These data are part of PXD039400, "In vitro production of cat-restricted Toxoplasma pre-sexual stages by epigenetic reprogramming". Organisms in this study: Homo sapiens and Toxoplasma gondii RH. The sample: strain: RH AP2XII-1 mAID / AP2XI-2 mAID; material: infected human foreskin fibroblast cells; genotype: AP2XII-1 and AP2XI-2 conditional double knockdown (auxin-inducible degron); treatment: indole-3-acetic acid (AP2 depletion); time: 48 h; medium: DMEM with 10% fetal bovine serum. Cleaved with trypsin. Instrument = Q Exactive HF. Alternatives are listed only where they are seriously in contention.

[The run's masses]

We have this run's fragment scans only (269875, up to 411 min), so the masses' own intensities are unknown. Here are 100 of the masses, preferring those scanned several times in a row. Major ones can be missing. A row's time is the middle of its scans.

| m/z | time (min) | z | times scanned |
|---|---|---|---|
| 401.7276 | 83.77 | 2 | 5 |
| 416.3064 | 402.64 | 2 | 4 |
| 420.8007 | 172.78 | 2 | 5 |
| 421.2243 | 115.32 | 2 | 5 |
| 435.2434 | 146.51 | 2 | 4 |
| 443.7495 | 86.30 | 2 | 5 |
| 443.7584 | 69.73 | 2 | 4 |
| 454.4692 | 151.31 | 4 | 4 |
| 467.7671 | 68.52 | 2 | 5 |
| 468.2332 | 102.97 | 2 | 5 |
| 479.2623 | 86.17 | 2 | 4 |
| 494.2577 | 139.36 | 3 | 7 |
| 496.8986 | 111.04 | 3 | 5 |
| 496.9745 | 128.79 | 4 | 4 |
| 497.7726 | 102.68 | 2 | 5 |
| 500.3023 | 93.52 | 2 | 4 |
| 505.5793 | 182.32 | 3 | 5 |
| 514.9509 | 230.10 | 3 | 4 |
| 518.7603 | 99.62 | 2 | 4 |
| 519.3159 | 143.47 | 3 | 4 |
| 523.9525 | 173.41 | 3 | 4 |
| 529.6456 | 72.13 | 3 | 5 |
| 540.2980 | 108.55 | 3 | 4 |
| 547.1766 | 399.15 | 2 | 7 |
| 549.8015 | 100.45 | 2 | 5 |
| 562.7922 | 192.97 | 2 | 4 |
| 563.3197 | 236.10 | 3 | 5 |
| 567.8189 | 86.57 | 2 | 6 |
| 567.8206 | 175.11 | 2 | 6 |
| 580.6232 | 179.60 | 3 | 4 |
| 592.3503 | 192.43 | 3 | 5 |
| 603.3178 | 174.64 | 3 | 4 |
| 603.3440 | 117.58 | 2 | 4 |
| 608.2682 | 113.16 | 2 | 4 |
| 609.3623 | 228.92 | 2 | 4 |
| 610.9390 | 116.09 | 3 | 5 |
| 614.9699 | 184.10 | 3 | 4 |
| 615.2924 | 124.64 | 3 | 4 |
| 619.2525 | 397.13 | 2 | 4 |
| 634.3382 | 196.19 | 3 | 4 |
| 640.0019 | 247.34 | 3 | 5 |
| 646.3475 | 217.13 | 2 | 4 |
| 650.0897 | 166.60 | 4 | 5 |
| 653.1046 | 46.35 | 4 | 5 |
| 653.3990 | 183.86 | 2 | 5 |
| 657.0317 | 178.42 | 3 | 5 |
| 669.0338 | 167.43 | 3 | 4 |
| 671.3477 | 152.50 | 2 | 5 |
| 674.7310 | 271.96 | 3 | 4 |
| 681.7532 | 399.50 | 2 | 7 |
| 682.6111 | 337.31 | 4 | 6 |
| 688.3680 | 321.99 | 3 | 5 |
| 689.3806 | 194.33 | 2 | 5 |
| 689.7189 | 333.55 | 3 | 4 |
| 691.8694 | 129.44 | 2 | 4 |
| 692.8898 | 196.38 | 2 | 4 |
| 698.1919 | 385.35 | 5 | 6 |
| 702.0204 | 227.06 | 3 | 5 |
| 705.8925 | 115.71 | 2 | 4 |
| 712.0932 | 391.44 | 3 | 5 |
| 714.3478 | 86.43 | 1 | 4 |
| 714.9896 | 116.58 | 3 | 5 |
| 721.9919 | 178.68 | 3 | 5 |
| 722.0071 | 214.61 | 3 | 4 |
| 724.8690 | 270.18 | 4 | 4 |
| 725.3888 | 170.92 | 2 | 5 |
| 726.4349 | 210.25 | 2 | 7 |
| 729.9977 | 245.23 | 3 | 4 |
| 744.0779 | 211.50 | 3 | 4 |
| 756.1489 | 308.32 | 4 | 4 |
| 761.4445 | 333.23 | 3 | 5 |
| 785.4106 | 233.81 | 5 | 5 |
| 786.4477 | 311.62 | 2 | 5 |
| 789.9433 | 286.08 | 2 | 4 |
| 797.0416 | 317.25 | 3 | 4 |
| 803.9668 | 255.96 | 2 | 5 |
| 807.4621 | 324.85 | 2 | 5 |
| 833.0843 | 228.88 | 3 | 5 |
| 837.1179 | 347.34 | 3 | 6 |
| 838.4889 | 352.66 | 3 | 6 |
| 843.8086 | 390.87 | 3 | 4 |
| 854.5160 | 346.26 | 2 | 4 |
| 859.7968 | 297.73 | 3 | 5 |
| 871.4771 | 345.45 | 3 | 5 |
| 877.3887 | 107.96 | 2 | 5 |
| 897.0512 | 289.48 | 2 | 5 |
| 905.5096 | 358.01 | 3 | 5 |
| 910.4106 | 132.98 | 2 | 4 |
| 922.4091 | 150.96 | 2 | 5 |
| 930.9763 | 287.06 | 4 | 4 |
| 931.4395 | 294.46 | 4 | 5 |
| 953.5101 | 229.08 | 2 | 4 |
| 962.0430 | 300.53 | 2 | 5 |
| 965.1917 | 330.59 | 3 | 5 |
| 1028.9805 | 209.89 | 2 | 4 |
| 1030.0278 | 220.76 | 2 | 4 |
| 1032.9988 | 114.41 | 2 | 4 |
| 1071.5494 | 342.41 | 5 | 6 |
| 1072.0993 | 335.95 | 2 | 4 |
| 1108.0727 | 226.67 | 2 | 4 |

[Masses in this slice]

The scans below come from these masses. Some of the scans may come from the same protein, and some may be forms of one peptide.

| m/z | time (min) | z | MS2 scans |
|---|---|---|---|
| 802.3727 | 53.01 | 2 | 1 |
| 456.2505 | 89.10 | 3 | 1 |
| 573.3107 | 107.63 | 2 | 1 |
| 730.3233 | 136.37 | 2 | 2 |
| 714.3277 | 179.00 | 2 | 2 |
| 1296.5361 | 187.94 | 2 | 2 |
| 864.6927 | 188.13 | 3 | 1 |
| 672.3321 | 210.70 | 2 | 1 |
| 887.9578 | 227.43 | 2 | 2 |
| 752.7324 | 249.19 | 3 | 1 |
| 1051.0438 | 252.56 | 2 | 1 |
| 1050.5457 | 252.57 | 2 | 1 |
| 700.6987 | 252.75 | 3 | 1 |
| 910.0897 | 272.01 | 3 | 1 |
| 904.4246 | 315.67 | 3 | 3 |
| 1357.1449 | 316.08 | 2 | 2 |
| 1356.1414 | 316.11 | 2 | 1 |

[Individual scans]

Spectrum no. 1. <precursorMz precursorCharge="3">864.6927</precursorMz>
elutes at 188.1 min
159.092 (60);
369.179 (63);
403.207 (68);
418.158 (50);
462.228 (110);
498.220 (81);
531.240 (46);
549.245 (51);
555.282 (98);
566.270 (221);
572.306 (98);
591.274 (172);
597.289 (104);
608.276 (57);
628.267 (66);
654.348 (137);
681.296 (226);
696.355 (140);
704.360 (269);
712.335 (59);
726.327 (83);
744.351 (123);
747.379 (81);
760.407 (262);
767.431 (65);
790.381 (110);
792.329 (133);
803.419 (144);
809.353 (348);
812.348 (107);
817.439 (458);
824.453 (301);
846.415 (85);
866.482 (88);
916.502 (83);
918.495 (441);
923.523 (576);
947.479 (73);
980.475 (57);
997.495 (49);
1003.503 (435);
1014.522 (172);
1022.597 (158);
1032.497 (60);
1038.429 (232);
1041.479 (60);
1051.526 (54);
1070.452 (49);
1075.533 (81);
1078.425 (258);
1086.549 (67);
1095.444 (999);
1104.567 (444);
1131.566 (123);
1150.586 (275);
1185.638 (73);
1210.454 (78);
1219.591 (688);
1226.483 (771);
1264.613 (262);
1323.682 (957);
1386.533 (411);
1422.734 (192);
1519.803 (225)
Proposed peptide: SSQDLNVFEWC[+57.0215]MGNDQDYNNR (confidence 99%)
From: Anonymous antigen-1 (TGVEG_312630, A0A125YHE8, Toxoplasma gondii)
Fragment annotation:
- 159.092: Imm-W
- 403.207: y3
- 418.158: b4
- 531.240: b5
- 549.245: y4-NH3
- 566.270: y4
- 628.267: b6-NH3
- 681.296: y5
- 744.351: b7
- 792.329: y6-NH3
- 809.353: y6
- 1038.429: y8
- 1078.425: y9-NH3
- 1095.444: y9
- 1226.483: y10
- 1386.533: y11
Probable second peptide in the scan: YPALTKPENQDIDWTLLEGETR/3 at m/z 863.77, with y4 462.228, y5 591.274, y6 704.360, y7 817.439, y8 918.495, b9 1014.522, y9 1104.567, y10 1219.591

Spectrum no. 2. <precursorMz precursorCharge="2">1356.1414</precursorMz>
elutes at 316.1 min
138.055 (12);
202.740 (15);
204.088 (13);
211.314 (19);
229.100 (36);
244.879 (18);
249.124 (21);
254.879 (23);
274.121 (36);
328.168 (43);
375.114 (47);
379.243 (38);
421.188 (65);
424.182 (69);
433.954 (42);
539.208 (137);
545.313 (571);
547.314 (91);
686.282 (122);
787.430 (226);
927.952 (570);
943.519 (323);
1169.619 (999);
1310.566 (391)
Proposed peptide: FTMC[+57.0215]LFGPPNDDFPEGVELPMVAK (confidence 90%)
From: Anonymous antigen-1 (TGVEG_312630, A0A125YHE8, Toxoplasma gondii)
Fragment annotation:
- 229.100: PM internal
- 249.124: b2
- 274.121: C[+57.0215]L internal
- 328.168: PMV internal
- 421.188: C[+57.0215]LF internal
- 424.182: PPND internal
- 539.208: PPNDD internal
- 545.313: y5
- 686.282: PPNDDF internal
- 787.430: y7
- 927.952: y17^2+
- 943.519: y9
- 1169.619: y11

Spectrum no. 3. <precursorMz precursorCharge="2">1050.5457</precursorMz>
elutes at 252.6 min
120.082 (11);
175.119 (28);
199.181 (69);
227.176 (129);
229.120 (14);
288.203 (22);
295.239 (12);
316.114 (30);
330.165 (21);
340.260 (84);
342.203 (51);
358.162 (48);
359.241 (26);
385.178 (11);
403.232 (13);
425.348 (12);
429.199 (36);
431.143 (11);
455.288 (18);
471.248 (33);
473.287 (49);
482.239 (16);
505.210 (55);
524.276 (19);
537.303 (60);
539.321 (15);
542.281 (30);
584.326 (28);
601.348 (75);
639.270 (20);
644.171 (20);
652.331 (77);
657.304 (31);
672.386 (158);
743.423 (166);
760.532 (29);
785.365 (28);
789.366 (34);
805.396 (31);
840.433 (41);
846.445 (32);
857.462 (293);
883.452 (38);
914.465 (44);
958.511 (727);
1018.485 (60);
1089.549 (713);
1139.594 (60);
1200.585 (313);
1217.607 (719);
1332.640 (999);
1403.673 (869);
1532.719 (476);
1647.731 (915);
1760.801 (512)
Proposed peptide: LIILDEADQMTNAAQNALR (confidence 99%)
From: Activator 1 36 kDa, putative (BN1205_035220, A0A0F7US02, Toxoplasma gondii)
Fragment annotation:
- 175.119: y1
- 199.181: a2
- 227.176: b2
- 229.120: LD internal
- 288.203: y2
- 316.114: DEA internal
- 340.260: b3
- 342.203: ILD internal
- 358.162: LDE internal
- 359.241: y3
- 429.199: LDEA internal
- 431.143: DEAD internal
- 455.288: IILD internal
- 471.248: y9-NH3^2+
- 473.287: y4
- 601.348: y5
- 672.386: y6
- 743.423: y7
- 840.433: y8-NH3
- 857.462: y8
- 958.511: y9
- 1089.549: y10
- 1200.585: y11-NH3
- 1217.607: y11
- 1332.640: y12
- 1403.673: y13
- 1532.719: y14
- 1647.731: y15

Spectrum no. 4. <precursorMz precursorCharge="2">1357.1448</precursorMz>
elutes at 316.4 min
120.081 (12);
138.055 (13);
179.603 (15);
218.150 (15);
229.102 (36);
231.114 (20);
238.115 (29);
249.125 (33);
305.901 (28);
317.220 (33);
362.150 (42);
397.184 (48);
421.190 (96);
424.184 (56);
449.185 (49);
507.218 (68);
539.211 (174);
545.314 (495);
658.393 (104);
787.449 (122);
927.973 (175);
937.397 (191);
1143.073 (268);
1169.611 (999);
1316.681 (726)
Proposed peptide: FTMC[+57.0215]LFGPPNDDFPEGVELPMVAK at M+2 (confidence 85%)
From: Anonymous antigen-1 (TGVEG_312630, A0A125YHE8, Toxoplasma gondii)
Fragment annotation:
- 120.081: Imm-F
- 218.150: y2
- 229.102: PM internal
- 231.114: b2-H2O
- 249.125: b2
- 317.220: y3
- 362.150: b3-H2O
- 421.190: C[+57.0215]LF internal
- 424.184: PPND internal
- 539.211: PPNDD internal
- 545.314: y5
- 658.393: y6
- 787.449: y7
- 1169.611: y11
- 1316.681: y12

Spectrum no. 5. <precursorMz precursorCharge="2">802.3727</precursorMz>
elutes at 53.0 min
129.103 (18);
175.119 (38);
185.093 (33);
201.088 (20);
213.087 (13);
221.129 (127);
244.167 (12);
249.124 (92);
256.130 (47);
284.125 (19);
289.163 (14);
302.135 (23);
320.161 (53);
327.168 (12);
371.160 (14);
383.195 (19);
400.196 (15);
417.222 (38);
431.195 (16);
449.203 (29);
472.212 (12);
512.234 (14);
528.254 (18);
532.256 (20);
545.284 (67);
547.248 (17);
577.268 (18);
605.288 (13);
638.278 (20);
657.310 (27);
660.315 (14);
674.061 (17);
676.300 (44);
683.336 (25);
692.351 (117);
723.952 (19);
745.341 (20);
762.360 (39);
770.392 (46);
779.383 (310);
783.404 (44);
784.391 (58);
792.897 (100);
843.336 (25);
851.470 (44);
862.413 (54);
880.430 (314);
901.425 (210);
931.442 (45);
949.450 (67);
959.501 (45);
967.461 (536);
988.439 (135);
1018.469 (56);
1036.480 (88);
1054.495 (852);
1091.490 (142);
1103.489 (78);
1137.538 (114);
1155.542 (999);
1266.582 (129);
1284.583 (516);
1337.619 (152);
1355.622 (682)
Proposed peptide: TFAETSSTSFQQNR (confidence 99%)
From: Activator 1 36 kDa, putative (BN1205_035220, A0A0F7US02, Toxoplasma gondii)
Fragment annotation:
- 175.119: y1
- 201.088: AE internal
- 221.129: a2
- 249.124: b2
- 284.125: AET-H2O internal
- 289.163: y2
- 302.135: AET internal
- 320.161: b3
- 400.196: y3-NH3
- 417.222: y3
- 431.195: b4-H2O
- 449.203: b4
- 528.254: y4-NH3
- 545.284: y4
- 692.351: y5
- 762.360: y6-NH3
- 779.383: y6
- 862.413: y7-H2O
- 880.430: y7
- 949.450: y8-H2O
- 967.461: y8
- 1036.480: y9-H2O
- 1054.495: y9
- 1137.538: y10-H2O
- 1155.542: y10
- 1266.582: y11-H2O
- 1284.583: y11
- 1337.619: y12-H2O
- 1355.622: y12

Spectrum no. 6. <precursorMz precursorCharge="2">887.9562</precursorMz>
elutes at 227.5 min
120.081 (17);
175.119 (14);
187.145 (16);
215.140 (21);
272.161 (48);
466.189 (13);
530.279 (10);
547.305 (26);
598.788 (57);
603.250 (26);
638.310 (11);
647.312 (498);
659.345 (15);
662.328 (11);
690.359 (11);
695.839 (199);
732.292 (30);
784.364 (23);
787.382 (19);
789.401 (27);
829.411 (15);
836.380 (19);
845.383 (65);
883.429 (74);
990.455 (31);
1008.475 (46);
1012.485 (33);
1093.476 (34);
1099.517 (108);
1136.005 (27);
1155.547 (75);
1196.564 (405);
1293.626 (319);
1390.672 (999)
Proposed peptide: TLGLPPPSEVTTMFER (confidence 99%)
From: Activator 1 36 kDa, putative (BN1205_035220, A0A0F7US02, Toxoplasma gondii)
Fragment annotation:
- 120.081: Imm-F
- 175.119: y1
- 187.145: a2
- 215.140: b2
- 272.161: b3
- 598.788: y10^2+
- 638.310: y11-H2O^2+
- 647.312: y11^2+
- 695.839: y12^2+
- 784.364: y6
- 883.429: y7
- 1012.485: y8
- 1099.517: y9
- 1196.564: y10
- 1293.626: y11
- 1390.672: y12

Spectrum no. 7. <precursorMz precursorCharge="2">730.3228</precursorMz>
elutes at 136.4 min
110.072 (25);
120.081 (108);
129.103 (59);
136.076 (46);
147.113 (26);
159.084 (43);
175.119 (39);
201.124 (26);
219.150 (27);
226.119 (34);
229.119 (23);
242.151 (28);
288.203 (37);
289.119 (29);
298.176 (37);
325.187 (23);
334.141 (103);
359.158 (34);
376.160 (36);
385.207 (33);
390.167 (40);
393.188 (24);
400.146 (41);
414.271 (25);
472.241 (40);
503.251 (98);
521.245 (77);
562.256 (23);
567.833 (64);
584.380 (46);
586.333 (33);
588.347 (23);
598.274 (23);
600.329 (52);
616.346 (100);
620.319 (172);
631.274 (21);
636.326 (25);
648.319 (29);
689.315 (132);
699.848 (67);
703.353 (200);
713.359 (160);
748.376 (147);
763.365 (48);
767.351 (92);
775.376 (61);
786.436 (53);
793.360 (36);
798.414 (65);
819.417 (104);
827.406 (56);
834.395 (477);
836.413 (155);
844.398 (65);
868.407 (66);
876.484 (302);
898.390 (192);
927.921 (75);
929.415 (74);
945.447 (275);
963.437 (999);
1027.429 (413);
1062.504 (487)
Proposed peptide: DAFVEMM[+15.9949]VQW[+31.9898]R (confidence 90%)
From: Anonymous antigen-1 (TGVEG_312630, A0A125YHE8, Toxoplasma gondii)
Fragment annotation:
- 120.081: Imm-F
- 175.119: y1
- 334.141: b3
- 376.160: y2-NH3
- 393.188: y2
- 521.245: y3
- 562.256: b5
- 620.319: y4
- 703.353: y5-CH4SO
- 767.351: y5
- 834.395: y6-CH4SO
- 898.390: y6
- 963.437: y7-CH4SO
- 1027.429: y7
- 1062.504: y8-CH4SO

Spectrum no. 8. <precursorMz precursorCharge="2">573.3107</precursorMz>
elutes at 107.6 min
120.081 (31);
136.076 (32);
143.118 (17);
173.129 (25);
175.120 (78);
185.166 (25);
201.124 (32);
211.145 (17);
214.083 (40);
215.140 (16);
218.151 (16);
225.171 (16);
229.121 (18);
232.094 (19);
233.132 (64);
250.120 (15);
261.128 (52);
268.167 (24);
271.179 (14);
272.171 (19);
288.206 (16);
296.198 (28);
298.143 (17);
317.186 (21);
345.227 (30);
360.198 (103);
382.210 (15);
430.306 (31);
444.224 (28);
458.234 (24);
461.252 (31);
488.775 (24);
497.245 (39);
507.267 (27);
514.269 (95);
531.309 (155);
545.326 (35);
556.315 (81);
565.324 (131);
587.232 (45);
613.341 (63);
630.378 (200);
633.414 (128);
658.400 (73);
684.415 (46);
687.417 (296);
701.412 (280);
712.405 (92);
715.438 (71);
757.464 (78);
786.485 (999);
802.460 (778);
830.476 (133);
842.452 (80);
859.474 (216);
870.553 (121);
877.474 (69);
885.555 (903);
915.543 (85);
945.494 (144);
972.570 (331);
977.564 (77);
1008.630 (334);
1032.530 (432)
Proposed peptide: LSDDGLDALVK (confidence 90%)
From: Activator 1 36 kDa, putative (BN1205_035220, A0A0F7US02, Toxoplasma gondii)
Fragment annotation:
- 173.129: a2
- 201.124: b2
- 298.143: b3-H2O
- 430.306: y4
- 545.326: y5
- 715.438: y7
- 830.476: y8
- 945.494: y9
- 1032.530: y10
Probable second peptide in the scan: M[+15.9949]LVVLLQGTR/2 at m/z 573.34, with y1 175.120, b2 261.128, b3 360.198, y4 461.252, y6 687.417, y7 786.485, y8 885.555

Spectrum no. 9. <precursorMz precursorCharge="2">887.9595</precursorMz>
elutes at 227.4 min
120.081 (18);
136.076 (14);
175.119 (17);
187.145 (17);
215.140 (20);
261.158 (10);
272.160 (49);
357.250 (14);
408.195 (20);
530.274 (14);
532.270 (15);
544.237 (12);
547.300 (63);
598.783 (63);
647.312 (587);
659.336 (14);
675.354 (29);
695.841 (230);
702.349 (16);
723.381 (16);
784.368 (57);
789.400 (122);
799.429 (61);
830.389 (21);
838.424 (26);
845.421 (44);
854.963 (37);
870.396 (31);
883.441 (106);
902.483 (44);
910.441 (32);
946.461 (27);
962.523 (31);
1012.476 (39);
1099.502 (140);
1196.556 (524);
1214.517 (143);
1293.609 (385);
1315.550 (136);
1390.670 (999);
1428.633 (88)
Same precursor as scan 6 and at about the same time. Shared peaks include that scan's y8, y9, y10, y10^2+, y11, y11^2+, y12 and y12^2+.
Proposed peptide: TLGLPPPSEVTTMFER (confidence 99%)
From: Activator 1 36 kDa, putative (BN1205_035220, A0A0F7US02, Toxoplasma gondii)
Fragment annotation:
- 120.081: Imm-F
- 175.119: y1
- 187.145: a2
- 215.140: b2
- 272.160: b3
- 598.783: y10^2+
- 647.312: y11^2+
- 695.841: y12^2+
- 784.368: y6
- 883.441: y7
- 1012.476: y8
- 1099.502: y9
- 1196.556: y10
- 1293.609: y11
- 1390.670: y12

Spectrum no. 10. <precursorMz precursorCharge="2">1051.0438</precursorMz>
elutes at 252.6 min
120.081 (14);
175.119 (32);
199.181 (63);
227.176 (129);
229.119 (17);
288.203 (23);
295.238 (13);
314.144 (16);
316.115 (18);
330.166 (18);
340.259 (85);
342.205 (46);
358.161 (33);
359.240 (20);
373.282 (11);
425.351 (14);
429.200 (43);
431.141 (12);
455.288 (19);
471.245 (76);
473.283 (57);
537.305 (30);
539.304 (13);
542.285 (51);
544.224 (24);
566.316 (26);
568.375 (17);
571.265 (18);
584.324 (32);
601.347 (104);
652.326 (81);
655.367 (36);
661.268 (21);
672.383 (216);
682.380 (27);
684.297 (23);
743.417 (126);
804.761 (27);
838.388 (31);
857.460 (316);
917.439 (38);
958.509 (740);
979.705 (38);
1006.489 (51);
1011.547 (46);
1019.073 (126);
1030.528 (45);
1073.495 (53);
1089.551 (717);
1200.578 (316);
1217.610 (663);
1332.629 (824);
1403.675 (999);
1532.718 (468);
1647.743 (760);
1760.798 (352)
Proposed peptide: LIILDEADQMTNAAQNALR at M+1 (confidence 99%)
From: Activator 1 36 kDa, putative (BN1205_035220, A0A0F7US02, Toxoplasma gondii)
Fragment annotation:
- 175.119: y1
- 199.181: a2
- 227.176: b2
- 229.119: LD internal
- 288.203: y2
- 314.144: AQN internal
- 316.115: DEA internal
- 340.259: b3
- 342.205: ILD internal
- 358.161: LDE internal
- 359.240: y3
- 429.200: LDEA internal
- 431.141: DEAD internal
- 455.288: IILD internal
- 471.245: y9-NH3^2+
- 473.283: y4
- 568.375: b5
- 601.347: y5
- 672.383: y6
- 743.417: y7
- 857.460: y8
- 958.509: y9
- 1011.547: b9
- 1089.551: y10
- 1200.578: y11-NH3
- 1217.610: y11
- 1332.629: y12
- 1403.675: y13
- 1532.718: y14
- 1647.743: y15

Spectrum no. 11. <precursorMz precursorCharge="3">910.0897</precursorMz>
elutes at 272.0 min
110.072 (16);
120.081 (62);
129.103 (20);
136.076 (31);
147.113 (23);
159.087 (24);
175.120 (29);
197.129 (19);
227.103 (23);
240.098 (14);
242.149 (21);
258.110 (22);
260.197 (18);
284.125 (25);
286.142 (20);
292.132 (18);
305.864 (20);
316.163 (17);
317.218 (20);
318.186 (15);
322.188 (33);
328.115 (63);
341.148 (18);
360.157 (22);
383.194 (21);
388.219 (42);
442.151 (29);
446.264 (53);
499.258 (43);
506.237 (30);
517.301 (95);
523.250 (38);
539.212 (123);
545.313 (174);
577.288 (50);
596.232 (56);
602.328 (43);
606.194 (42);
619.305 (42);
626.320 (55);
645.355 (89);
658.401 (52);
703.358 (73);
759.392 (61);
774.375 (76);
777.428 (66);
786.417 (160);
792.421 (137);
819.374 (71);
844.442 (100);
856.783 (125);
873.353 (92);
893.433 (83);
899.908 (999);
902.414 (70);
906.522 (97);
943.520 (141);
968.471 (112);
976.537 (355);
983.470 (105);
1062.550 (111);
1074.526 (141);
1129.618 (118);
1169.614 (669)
Proposed peptide: FTM[+15.9949]C[+57.0215]LFGPPNDDFPEGVELPMVAK at M+1 (confidence 70%); FTM[+15.9949]C[+57.0215]LFGPPN[+0.9840]DDFPEGVELPMVAK (confidence 10%)
Either deamidation, or the instrument picked a heavier isotope.
From: Anonymous antigen-1 (TGVEG_312630, A0A125YHE8, Toxoplasma gondii), if the peptide is right
Fragment annotation (best match):
- 120.081: Imm-F
- 129.103: y1-H2O
- 147.113: y1
- 284.125: PEG internal
- 286.142: EGV internal
- 317.218: y3
- 360.157: DFP internal
- 383.194: PEGV internal
- 539.212: PPNDD internal
- 545.313: y5
- 658.401: y6
- 873.353: b7
- 943.520: y9
- 1169.614: y11

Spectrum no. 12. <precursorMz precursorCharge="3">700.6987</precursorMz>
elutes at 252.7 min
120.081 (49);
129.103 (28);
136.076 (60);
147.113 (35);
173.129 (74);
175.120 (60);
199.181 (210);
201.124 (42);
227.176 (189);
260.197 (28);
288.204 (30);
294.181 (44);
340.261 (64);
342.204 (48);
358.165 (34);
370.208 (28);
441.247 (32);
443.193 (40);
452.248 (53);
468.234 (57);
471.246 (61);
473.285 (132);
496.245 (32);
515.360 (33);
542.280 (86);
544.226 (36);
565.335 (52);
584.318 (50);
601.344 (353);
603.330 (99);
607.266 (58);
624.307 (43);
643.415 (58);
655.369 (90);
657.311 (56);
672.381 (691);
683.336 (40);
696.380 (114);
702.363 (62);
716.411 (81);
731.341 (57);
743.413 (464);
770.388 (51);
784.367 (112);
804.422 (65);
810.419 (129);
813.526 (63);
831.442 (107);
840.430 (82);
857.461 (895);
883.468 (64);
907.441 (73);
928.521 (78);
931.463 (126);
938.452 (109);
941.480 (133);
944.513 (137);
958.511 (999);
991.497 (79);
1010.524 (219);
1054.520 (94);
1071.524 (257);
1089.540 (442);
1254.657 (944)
Same neutral mass as scan 3, in a different charge state and at about the same time. Shared peaks include that scan's y1, y2, y4, y5, y6, y7, y8 and y9.
Proposed peptide: LIILDEADQMTNAAQNALR (confidence 99%)
From: Activator 1 36 kDa, putative (BN1205_035220, A0A0F7US02, Toxoplasma gondii)
Fragment annotation:
- 175.120: y1
- 199.181: a2
- 227.176: b2
- 288.204: y2
- 340.261: b3
- 342.204: ILD internal
- 471.246: y9-NH3^2+
- 473.285: y4
- 584.318: y5-NH3
- 601.344: y5
- 672.381: y6
- 743.413: y7
- 840.430: y8-NH3
- 857.461: y8
- 941.480: y9-NH3
- 958.511: y9

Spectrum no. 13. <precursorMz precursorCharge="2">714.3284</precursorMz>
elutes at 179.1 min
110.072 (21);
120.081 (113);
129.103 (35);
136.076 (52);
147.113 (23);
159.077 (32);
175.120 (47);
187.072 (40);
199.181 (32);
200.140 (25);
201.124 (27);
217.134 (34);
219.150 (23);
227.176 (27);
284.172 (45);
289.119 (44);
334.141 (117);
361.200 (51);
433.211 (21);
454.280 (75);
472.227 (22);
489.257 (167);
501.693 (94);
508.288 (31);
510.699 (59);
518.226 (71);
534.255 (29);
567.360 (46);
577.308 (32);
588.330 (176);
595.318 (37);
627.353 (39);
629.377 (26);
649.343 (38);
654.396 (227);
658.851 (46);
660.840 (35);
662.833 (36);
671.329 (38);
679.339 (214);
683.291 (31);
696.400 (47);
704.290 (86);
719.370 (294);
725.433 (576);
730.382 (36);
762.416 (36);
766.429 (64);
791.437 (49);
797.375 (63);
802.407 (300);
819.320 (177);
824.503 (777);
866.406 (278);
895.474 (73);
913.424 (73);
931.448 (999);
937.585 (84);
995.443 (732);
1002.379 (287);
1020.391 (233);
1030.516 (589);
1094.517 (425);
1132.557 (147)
Compared with scan 7, the neutral mass is about 31.99 Da lighter. Recurring here: that scan's b3 and y1. Moved by the same mass: that scan's y2 to 361.200, y3 to 489.257, y4 to 588.330, y6 to 866.406, y7 to 995.443.
Proposed peptide: DAFVEM[+15.9949]MVQWR (confidence 98%)
From: Anonymous antigen-1 (TGVEG_312630, A0A125YHE8, Toxoplasma gondii)
Fragment annotation:
- 120.081: Imm-F
- 159.077: a2
- 175.120: y1
- 187.072: b2
- 334.141: b3
- 361.200: y2
- 433.211: b4
- 472.227: y3-NH3
- 489.257: y3
- 588.330: y4
- 719.370: y5
- 802.407: y6-CH4SO
- 866.406: y6
- 931.448: y7-CH4SO
- 995.443: y7
- 1030.516: y8-CH4SO
- 1094.517: y8
Probable second peptide in the scan: DAPFGTDGEDNSIVASLGLHK/3 at m/z 715.02, with y1 147.113, y2 284.172, y4 454.280, y5 567.360, y6 654.396, b7 704.290, y7 725.433, y8 824.503, y9 937.585

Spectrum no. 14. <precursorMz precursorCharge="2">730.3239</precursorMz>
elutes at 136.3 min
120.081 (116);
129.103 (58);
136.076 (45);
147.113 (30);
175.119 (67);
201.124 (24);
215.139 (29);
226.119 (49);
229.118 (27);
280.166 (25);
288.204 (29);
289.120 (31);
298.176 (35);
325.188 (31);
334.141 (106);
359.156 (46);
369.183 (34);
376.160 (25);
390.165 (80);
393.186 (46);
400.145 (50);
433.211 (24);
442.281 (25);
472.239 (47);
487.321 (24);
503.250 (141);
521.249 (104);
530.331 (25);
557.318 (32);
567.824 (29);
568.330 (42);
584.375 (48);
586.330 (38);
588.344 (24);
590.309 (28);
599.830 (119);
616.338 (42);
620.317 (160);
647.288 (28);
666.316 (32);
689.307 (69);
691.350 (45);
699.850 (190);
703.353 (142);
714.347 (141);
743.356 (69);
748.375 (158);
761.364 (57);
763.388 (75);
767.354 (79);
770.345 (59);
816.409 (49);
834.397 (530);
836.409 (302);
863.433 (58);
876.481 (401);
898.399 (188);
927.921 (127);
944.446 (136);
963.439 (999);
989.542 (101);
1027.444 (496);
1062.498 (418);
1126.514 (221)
The same precursor as scan 7 and at about the same time. Shared peaks include scan 7's b3, y1, y2, y3, y4, y5, y6 and y7.
Proposed peptide: DAFVEMM[+15.9949]VQW[+31.9898]R (confidence 90%)
From: Anonymous antigen-1 (TGVEG_312630, A0A125YHE8, Toxoplasma gondii)
Fragment annotation:
- 120.081: Imm-F
- 175.119: y1
- 334.141: b3
- 376.160: y2-NH3
- 393.186: y2
- 433.211: b4
- 521.249: y3
- 620.317: y4
- 703.353: y5-CH4SO
- 767.354: y5
- 834.397: y6-CH4SO
- 898.399: y6
- 963.439: y7-CH4SO
- 1027.444: y7
- 1126.514: y8

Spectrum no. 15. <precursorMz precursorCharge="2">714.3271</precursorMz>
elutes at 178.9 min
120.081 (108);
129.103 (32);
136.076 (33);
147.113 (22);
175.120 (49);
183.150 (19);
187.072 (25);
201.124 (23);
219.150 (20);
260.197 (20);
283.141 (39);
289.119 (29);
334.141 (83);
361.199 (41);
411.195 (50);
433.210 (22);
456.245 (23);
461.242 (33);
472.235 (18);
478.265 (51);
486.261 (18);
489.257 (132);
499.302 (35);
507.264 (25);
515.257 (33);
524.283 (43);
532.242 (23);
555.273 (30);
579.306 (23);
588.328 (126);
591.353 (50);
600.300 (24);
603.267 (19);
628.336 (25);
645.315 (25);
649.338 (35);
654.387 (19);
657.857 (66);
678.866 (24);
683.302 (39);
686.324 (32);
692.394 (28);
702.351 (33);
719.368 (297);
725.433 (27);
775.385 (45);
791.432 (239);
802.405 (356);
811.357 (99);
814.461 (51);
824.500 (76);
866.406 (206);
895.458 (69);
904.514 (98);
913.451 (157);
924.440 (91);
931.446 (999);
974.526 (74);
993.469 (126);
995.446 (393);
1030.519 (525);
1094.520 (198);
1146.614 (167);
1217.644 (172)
Same precursor as scan 13 and at about the same time. Recurring here: that scan's y1, y2, y3, y4, y5, y6, y7 and y8.
Proposed peptide: DAFVEM[+15.9949]MVQWR (confidence 99%)
From: Anonymous antigen-1 (TGVEG_312630, A0A125YHE8, Toxoplasma gondii)
Fragment annotation:
- 120.081: Imm-F
- 175.120: y1
- 187.072: b2
- 334.141: b3
- 361.199: y2
- 433.210: b4
- 472.235: y3-NH3
- 489.257: y3
- 588.328: y4
- 719.368: y5
- 802.405: y6-CH4SO
- 866.406: y6
- 931.446: y7-CH4SO
- 995.446: y7
- 1030.519: y8-CH4SO
- 1094.520: y8

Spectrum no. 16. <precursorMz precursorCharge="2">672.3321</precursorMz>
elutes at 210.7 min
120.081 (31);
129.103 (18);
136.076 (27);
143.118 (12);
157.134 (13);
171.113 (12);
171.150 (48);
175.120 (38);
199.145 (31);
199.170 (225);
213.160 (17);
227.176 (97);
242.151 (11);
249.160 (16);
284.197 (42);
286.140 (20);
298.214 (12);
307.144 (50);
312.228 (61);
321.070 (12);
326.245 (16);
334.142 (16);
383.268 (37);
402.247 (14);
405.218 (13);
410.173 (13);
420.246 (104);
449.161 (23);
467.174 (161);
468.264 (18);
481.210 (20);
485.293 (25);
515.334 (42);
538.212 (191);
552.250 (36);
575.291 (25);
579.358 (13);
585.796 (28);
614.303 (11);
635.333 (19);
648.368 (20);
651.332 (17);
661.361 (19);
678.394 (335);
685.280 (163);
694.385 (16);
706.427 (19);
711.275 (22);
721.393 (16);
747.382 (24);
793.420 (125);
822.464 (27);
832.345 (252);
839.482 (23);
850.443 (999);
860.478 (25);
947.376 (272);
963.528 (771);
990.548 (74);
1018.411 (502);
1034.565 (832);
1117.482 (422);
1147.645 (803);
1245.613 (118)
Proposed peptide: LLVADFFAC[+57.0215]C[+57.0215]K (confidence 99%)
From: Activator 1 36 kDa, putative (BN1205_035220, A0A0F7US02, Toxoplasma gondii)
Fragment annotation:
- 120.081: Imm-F
- 129.103: y1-H2O
- 227.176: b2
- 284.197: LVA internal
- 286.140: VAD internal
- 307.144: y2
- 326.245: b3
- 334.142: ADF internal
- 410.173: DFF internal
- 449.161: y3-H2O
- 467.174: y3
- 481.210: ADFF internal
- 538.212: y4
- 685.280: y5
- 832.345: y6
- 947.376: y7
- 1018.411: y8
- 1117.482: y9

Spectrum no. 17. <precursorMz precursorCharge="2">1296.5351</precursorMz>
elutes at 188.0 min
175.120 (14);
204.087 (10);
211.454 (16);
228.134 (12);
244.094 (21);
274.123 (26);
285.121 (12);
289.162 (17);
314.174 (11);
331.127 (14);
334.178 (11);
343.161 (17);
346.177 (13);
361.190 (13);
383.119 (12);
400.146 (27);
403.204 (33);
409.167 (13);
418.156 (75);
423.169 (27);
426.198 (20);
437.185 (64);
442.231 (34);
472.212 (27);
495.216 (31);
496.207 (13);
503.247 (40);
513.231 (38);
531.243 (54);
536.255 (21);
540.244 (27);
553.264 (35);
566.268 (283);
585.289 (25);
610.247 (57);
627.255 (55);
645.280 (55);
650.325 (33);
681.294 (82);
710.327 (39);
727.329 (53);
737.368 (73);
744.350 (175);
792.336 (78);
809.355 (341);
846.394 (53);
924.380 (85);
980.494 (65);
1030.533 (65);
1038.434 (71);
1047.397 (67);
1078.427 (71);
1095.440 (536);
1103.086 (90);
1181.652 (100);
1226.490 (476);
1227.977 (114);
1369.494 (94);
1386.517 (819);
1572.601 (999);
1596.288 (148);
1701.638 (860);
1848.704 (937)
The same neutral mass as scan 1, in a different charge state and at about the same time. The peaks in common include scan 1's y3, y4, y5, y6, y8, y9, y10 and y11.
Proposed peptide: SSQDLNVFEWC[+57.0215]MGNDQDYNNR (confidence 99%)
From: Anonymous antigen-1 (TGVEG_312630, A0A125YHE8, Toxoplasma gondii)
Fragment annotation:
- 175.120: y1
- 228.134: LN internal
- 244.094: QD internal
- 285.121: b3-H2O
- 289.162: y2
- 331.127: SQD internal
- 343.161: DLN internal
- 361.190: NVF internal
- 400.146: b4-H2O
- 403.204: y3
- 418.156: b4
- 442.231: DLNV internal
- 503.247: a5
- 513.231: b5-H2O
- 531.243: b5
- 566.268: y4
- 645.280: b6
- 681.294: y5
- 727.329: b7-NH3
- 744.350: b7
- 792.336: y6-NH3
- 809.355: y6
- 924.380: y7
- 1038.434: y8
- 1078.427: y9-NH3
- 1095.440: y9
- 1226.490: y10
- 1369.494: y11-NH3
- 1386.517: y11
- 1572.601: y12
- 1701.638: y13
- 1848.704: y14

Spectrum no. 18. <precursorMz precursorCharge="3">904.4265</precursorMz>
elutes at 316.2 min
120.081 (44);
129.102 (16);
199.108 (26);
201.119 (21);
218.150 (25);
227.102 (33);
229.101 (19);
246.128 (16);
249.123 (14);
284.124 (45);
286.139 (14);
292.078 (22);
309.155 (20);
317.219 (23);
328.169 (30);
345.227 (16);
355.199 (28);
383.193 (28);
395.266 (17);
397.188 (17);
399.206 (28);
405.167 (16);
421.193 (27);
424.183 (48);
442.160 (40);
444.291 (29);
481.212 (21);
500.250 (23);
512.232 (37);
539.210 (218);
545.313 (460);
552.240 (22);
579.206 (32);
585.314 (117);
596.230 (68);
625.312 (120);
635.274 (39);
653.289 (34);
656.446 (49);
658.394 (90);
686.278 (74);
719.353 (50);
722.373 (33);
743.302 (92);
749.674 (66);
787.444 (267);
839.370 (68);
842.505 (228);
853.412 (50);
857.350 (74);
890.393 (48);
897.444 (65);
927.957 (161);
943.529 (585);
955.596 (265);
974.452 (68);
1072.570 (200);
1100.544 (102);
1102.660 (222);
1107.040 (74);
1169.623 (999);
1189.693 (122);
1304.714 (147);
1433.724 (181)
Same neutral mass as scan 2, at another charge and at about the same time. The peaks in common include that scan's b2, y5, y7, y9, y11 and y17^2+.
Proposed peptide: FTMC[+57.0215]LFGPPNDDFPEGVELPMVAK (confidence 90%)
From: Anonymous antigen-1 (TGVEG_312630, A0A125YHE8, Toxoplasma gondii)
Fragment annotation:
- 120.081: Imm-F
- 129.102: y1-H2O
- 199.108: PE-CO internal
- 201.119: y2-NH3
- 218.150: y2
- 227.102: PE internal
- 229.101: PM internal
- 249.123: b2
- 284.124: PEG internal
- 286.139: EGV internal
- 292.078: MC[+57.0215] internal
- 309.155: PPN internal
- 317.219: y3
- 328.169: PMV internal
- 383.193: PEGV internal
- 399.206: FGPP internal
- 421.193: C[+57.0215]LF internal
- 424.183: PPND internal
- 442.160: PNDD internal
- 512.232: PEGVE internal
- 539.210: PPNDD internal
- 545.313: y5
- 585.314: y11^2+
- 635.274: b5-H2O
- 658.394: y6
- 686.278: PPNDDF internal
- 787.444: y7
- 927.957: y17^2+
- 943.529: y9
- 1072.570: y10
- 1169.623: y11

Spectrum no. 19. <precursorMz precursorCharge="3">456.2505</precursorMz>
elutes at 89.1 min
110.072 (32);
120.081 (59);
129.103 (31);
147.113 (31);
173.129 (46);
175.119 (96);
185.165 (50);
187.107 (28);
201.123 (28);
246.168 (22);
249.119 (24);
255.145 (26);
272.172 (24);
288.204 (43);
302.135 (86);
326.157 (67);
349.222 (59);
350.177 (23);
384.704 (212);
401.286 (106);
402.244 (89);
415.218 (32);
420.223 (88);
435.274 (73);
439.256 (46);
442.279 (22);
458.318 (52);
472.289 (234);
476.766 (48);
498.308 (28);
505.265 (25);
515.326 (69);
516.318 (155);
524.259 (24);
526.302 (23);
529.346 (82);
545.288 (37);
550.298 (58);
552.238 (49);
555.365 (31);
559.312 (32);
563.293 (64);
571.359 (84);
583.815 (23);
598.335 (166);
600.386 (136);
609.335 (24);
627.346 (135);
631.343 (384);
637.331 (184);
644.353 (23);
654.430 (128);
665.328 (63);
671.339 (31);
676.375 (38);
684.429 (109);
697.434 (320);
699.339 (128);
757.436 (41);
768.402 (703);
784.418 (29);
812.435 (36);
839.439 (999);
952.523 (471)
Proposed peptide: LSDVLAHDDIIR (confidence 99%)
From: Activator 1 36 kDa, putative (BN1205_035220, A0A0F7US02, Toxoplasma gondii)
Fragment annotation:
- 110.072: Imm-H
- 173.129: a2
- 175.119: y1
- 201.123: b2
- 288.204: y2
- 302.135: SDV internal
- 384.704: y6^2+
- 401.286: y3
- 415.218: b4
- 420.223: y7^2+
- 476.766: y8^2+
- 498.308: y4-H2O
- 516.318: y4
- 526.302: y9^2+
- 583.815: y10^2+
- 631.343: y5
- 768.402: y6
- 839.439: y7
- 952.523: y8

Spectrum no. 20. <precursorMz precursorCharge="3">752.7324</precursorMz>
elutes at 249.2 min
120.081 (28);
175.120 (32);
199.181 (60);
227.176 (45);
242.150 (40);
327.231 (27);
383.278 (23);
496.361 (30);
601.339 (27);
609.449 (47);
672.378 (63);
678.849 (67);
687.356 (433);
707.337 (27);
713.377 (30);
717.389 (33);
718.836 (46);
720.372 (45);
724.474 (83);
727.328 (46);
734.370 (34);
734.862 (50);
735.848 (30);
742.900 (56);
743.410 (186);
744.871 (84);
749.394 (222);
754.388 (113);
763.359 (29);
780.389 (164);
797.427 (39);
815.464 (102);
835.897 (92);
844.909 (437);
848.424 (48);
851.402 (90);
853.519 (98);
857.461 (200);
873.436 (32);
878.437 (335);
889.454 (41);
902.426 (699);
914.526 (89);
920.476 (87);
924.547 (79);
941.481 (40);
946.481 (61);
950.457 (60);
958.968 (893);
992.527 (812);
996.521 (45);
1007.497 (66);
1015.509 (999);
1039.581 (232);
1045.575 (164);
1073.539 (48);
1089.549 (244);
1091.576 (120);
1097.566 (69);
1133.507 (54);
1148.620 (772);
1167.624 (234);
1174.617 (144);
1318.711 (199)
Proposed peptide: LIILDEADQMTNAAQNALRR (confidence 90%)
From: Activator 1 36 kDa, putative (BN1205_035220, A0A0F7US02, Toxoplasma gondii)
Fragment annotation:
- 175.120: y1
- 199.181: a2
- 227.176: b2
- 678.849: y12-NH3^2+
- 687.356: y12^2+
- 744.871: y13^2+
- 780.389: y14^2+
- 835.897: y15-H2O^2+
- 844.909: y15^2+
- 902.426: y16^2+
- 950.457: y17-NH3^2+
- 958.968: y17^2+
- 1015.509: y18^2+

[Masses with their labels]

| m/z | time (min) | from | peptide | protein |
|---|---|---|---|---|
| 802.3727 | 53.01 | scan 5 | TFAETSSTSFQQNR | Activator 1 36 kDa, putative (A0A0F7US02) |
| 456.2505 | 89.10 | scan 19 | LSDVLAHDDIIR | Activator 1 36 kDa, putative (A0A0F7US02) |
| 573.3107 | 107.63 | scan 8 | LSDDGLDALVK | Activator 1 36 kDa, putative (A0A0F7US02) |
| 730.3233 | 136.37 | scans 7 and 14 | DAFVEMM[+15.9949]VQW[+31.9898]R | Anonymous antigen-1 (A0A125YHE8) |
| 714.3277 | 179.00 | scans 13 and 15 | DAFVEM[+15.9949]MVQWR | Anonymous antigen-1 (A0A125YHE8) |
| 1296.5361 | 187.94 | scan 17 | SSQDLNVFEWC[+57.0215]MGNDQDYNNR | Anonymous antigen-1 (A0A125YHE8) |
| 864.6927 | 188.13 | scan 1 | SSQDLNVFEWC[+57.0215]MGNDQDYNNR | Anonymous antigen-1 (A0A125YHE8) |
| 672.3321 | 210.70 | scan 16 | LLVADFFAC[+57.0215]C[+57.0215]K | Activator 1 36 kDa, putative (A0A0F7US02) |
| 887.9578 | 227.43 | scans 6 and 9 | TLGLPPPSEVTTMFER | Activator 1 36 kDa, putative (A0A0F7US02) |
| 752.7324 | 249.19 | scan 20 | LIILDEADQMTNAAQNALRR | Activator 1 36 kDa, putative (A0A0F7US02) |
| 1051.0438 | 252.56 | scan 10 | LIILDEADQMTNAAQNALR at M+1 | Activator 1 36 kDa, putative (A0A0F7US02) |
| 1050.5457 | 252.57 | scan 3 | LIILDEADQMTNAAQNALR | Activator 1 36 kDa, putative (A0A0F7US02) |
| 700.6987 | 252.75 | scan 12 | LIILDEADQMTNAAQNALR | Activator 1 36 kDa, putative (A0A0F7US02) |
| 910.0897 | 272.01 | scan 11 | FTM[+15.9949]C[+57.0215]LFGPPNDDFPEGVELPMVAK at M+1 (uncertain) | Anonymous antigen-1 (A0A125YHE8), if the peptide is right |
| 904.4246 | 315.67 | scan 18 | FTMC[+57.0215]LFGPPNDDFPEGVELPMVAK | Anonymous antigen-1 (A0A125YHE8) |
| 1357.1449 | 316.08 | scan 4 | FTMC[+57.0215]LFGPPNDDFPEGVELPMVAK at M+2 | Anonymous antigen-1 (A0A125YHE8) |
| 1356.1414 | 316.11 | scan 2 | FTMC[+57.0215]LFGPPNDDFPEGVELPMVAK | Anonymous antigen-1 (A0A125YHE8) |

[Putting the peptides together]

- Scans 1, 2, 4, 7, 13, 14, 15, 17 and 18: 3 peptides of Anonymous antigen-1 (TGVEG_312630, A0A125YHE8, Toxoplasma gondii). These scans cover residues 2540-2560, 2593-2616 and 2622-2632 of its 2639 residues. Scan 11 may belong here too.
- Scans 3, 5, 6, 8, 9, 10, 12, 16, 19 and 20: 7 peptides of Activator 1 36 kDa, putative (BN1205_035220, A0A0F7US02, Toxoplasma gondii). These scans cover residues 46-57, 121-134, 168-187, 244-254 and 287-313 of its 398 residues.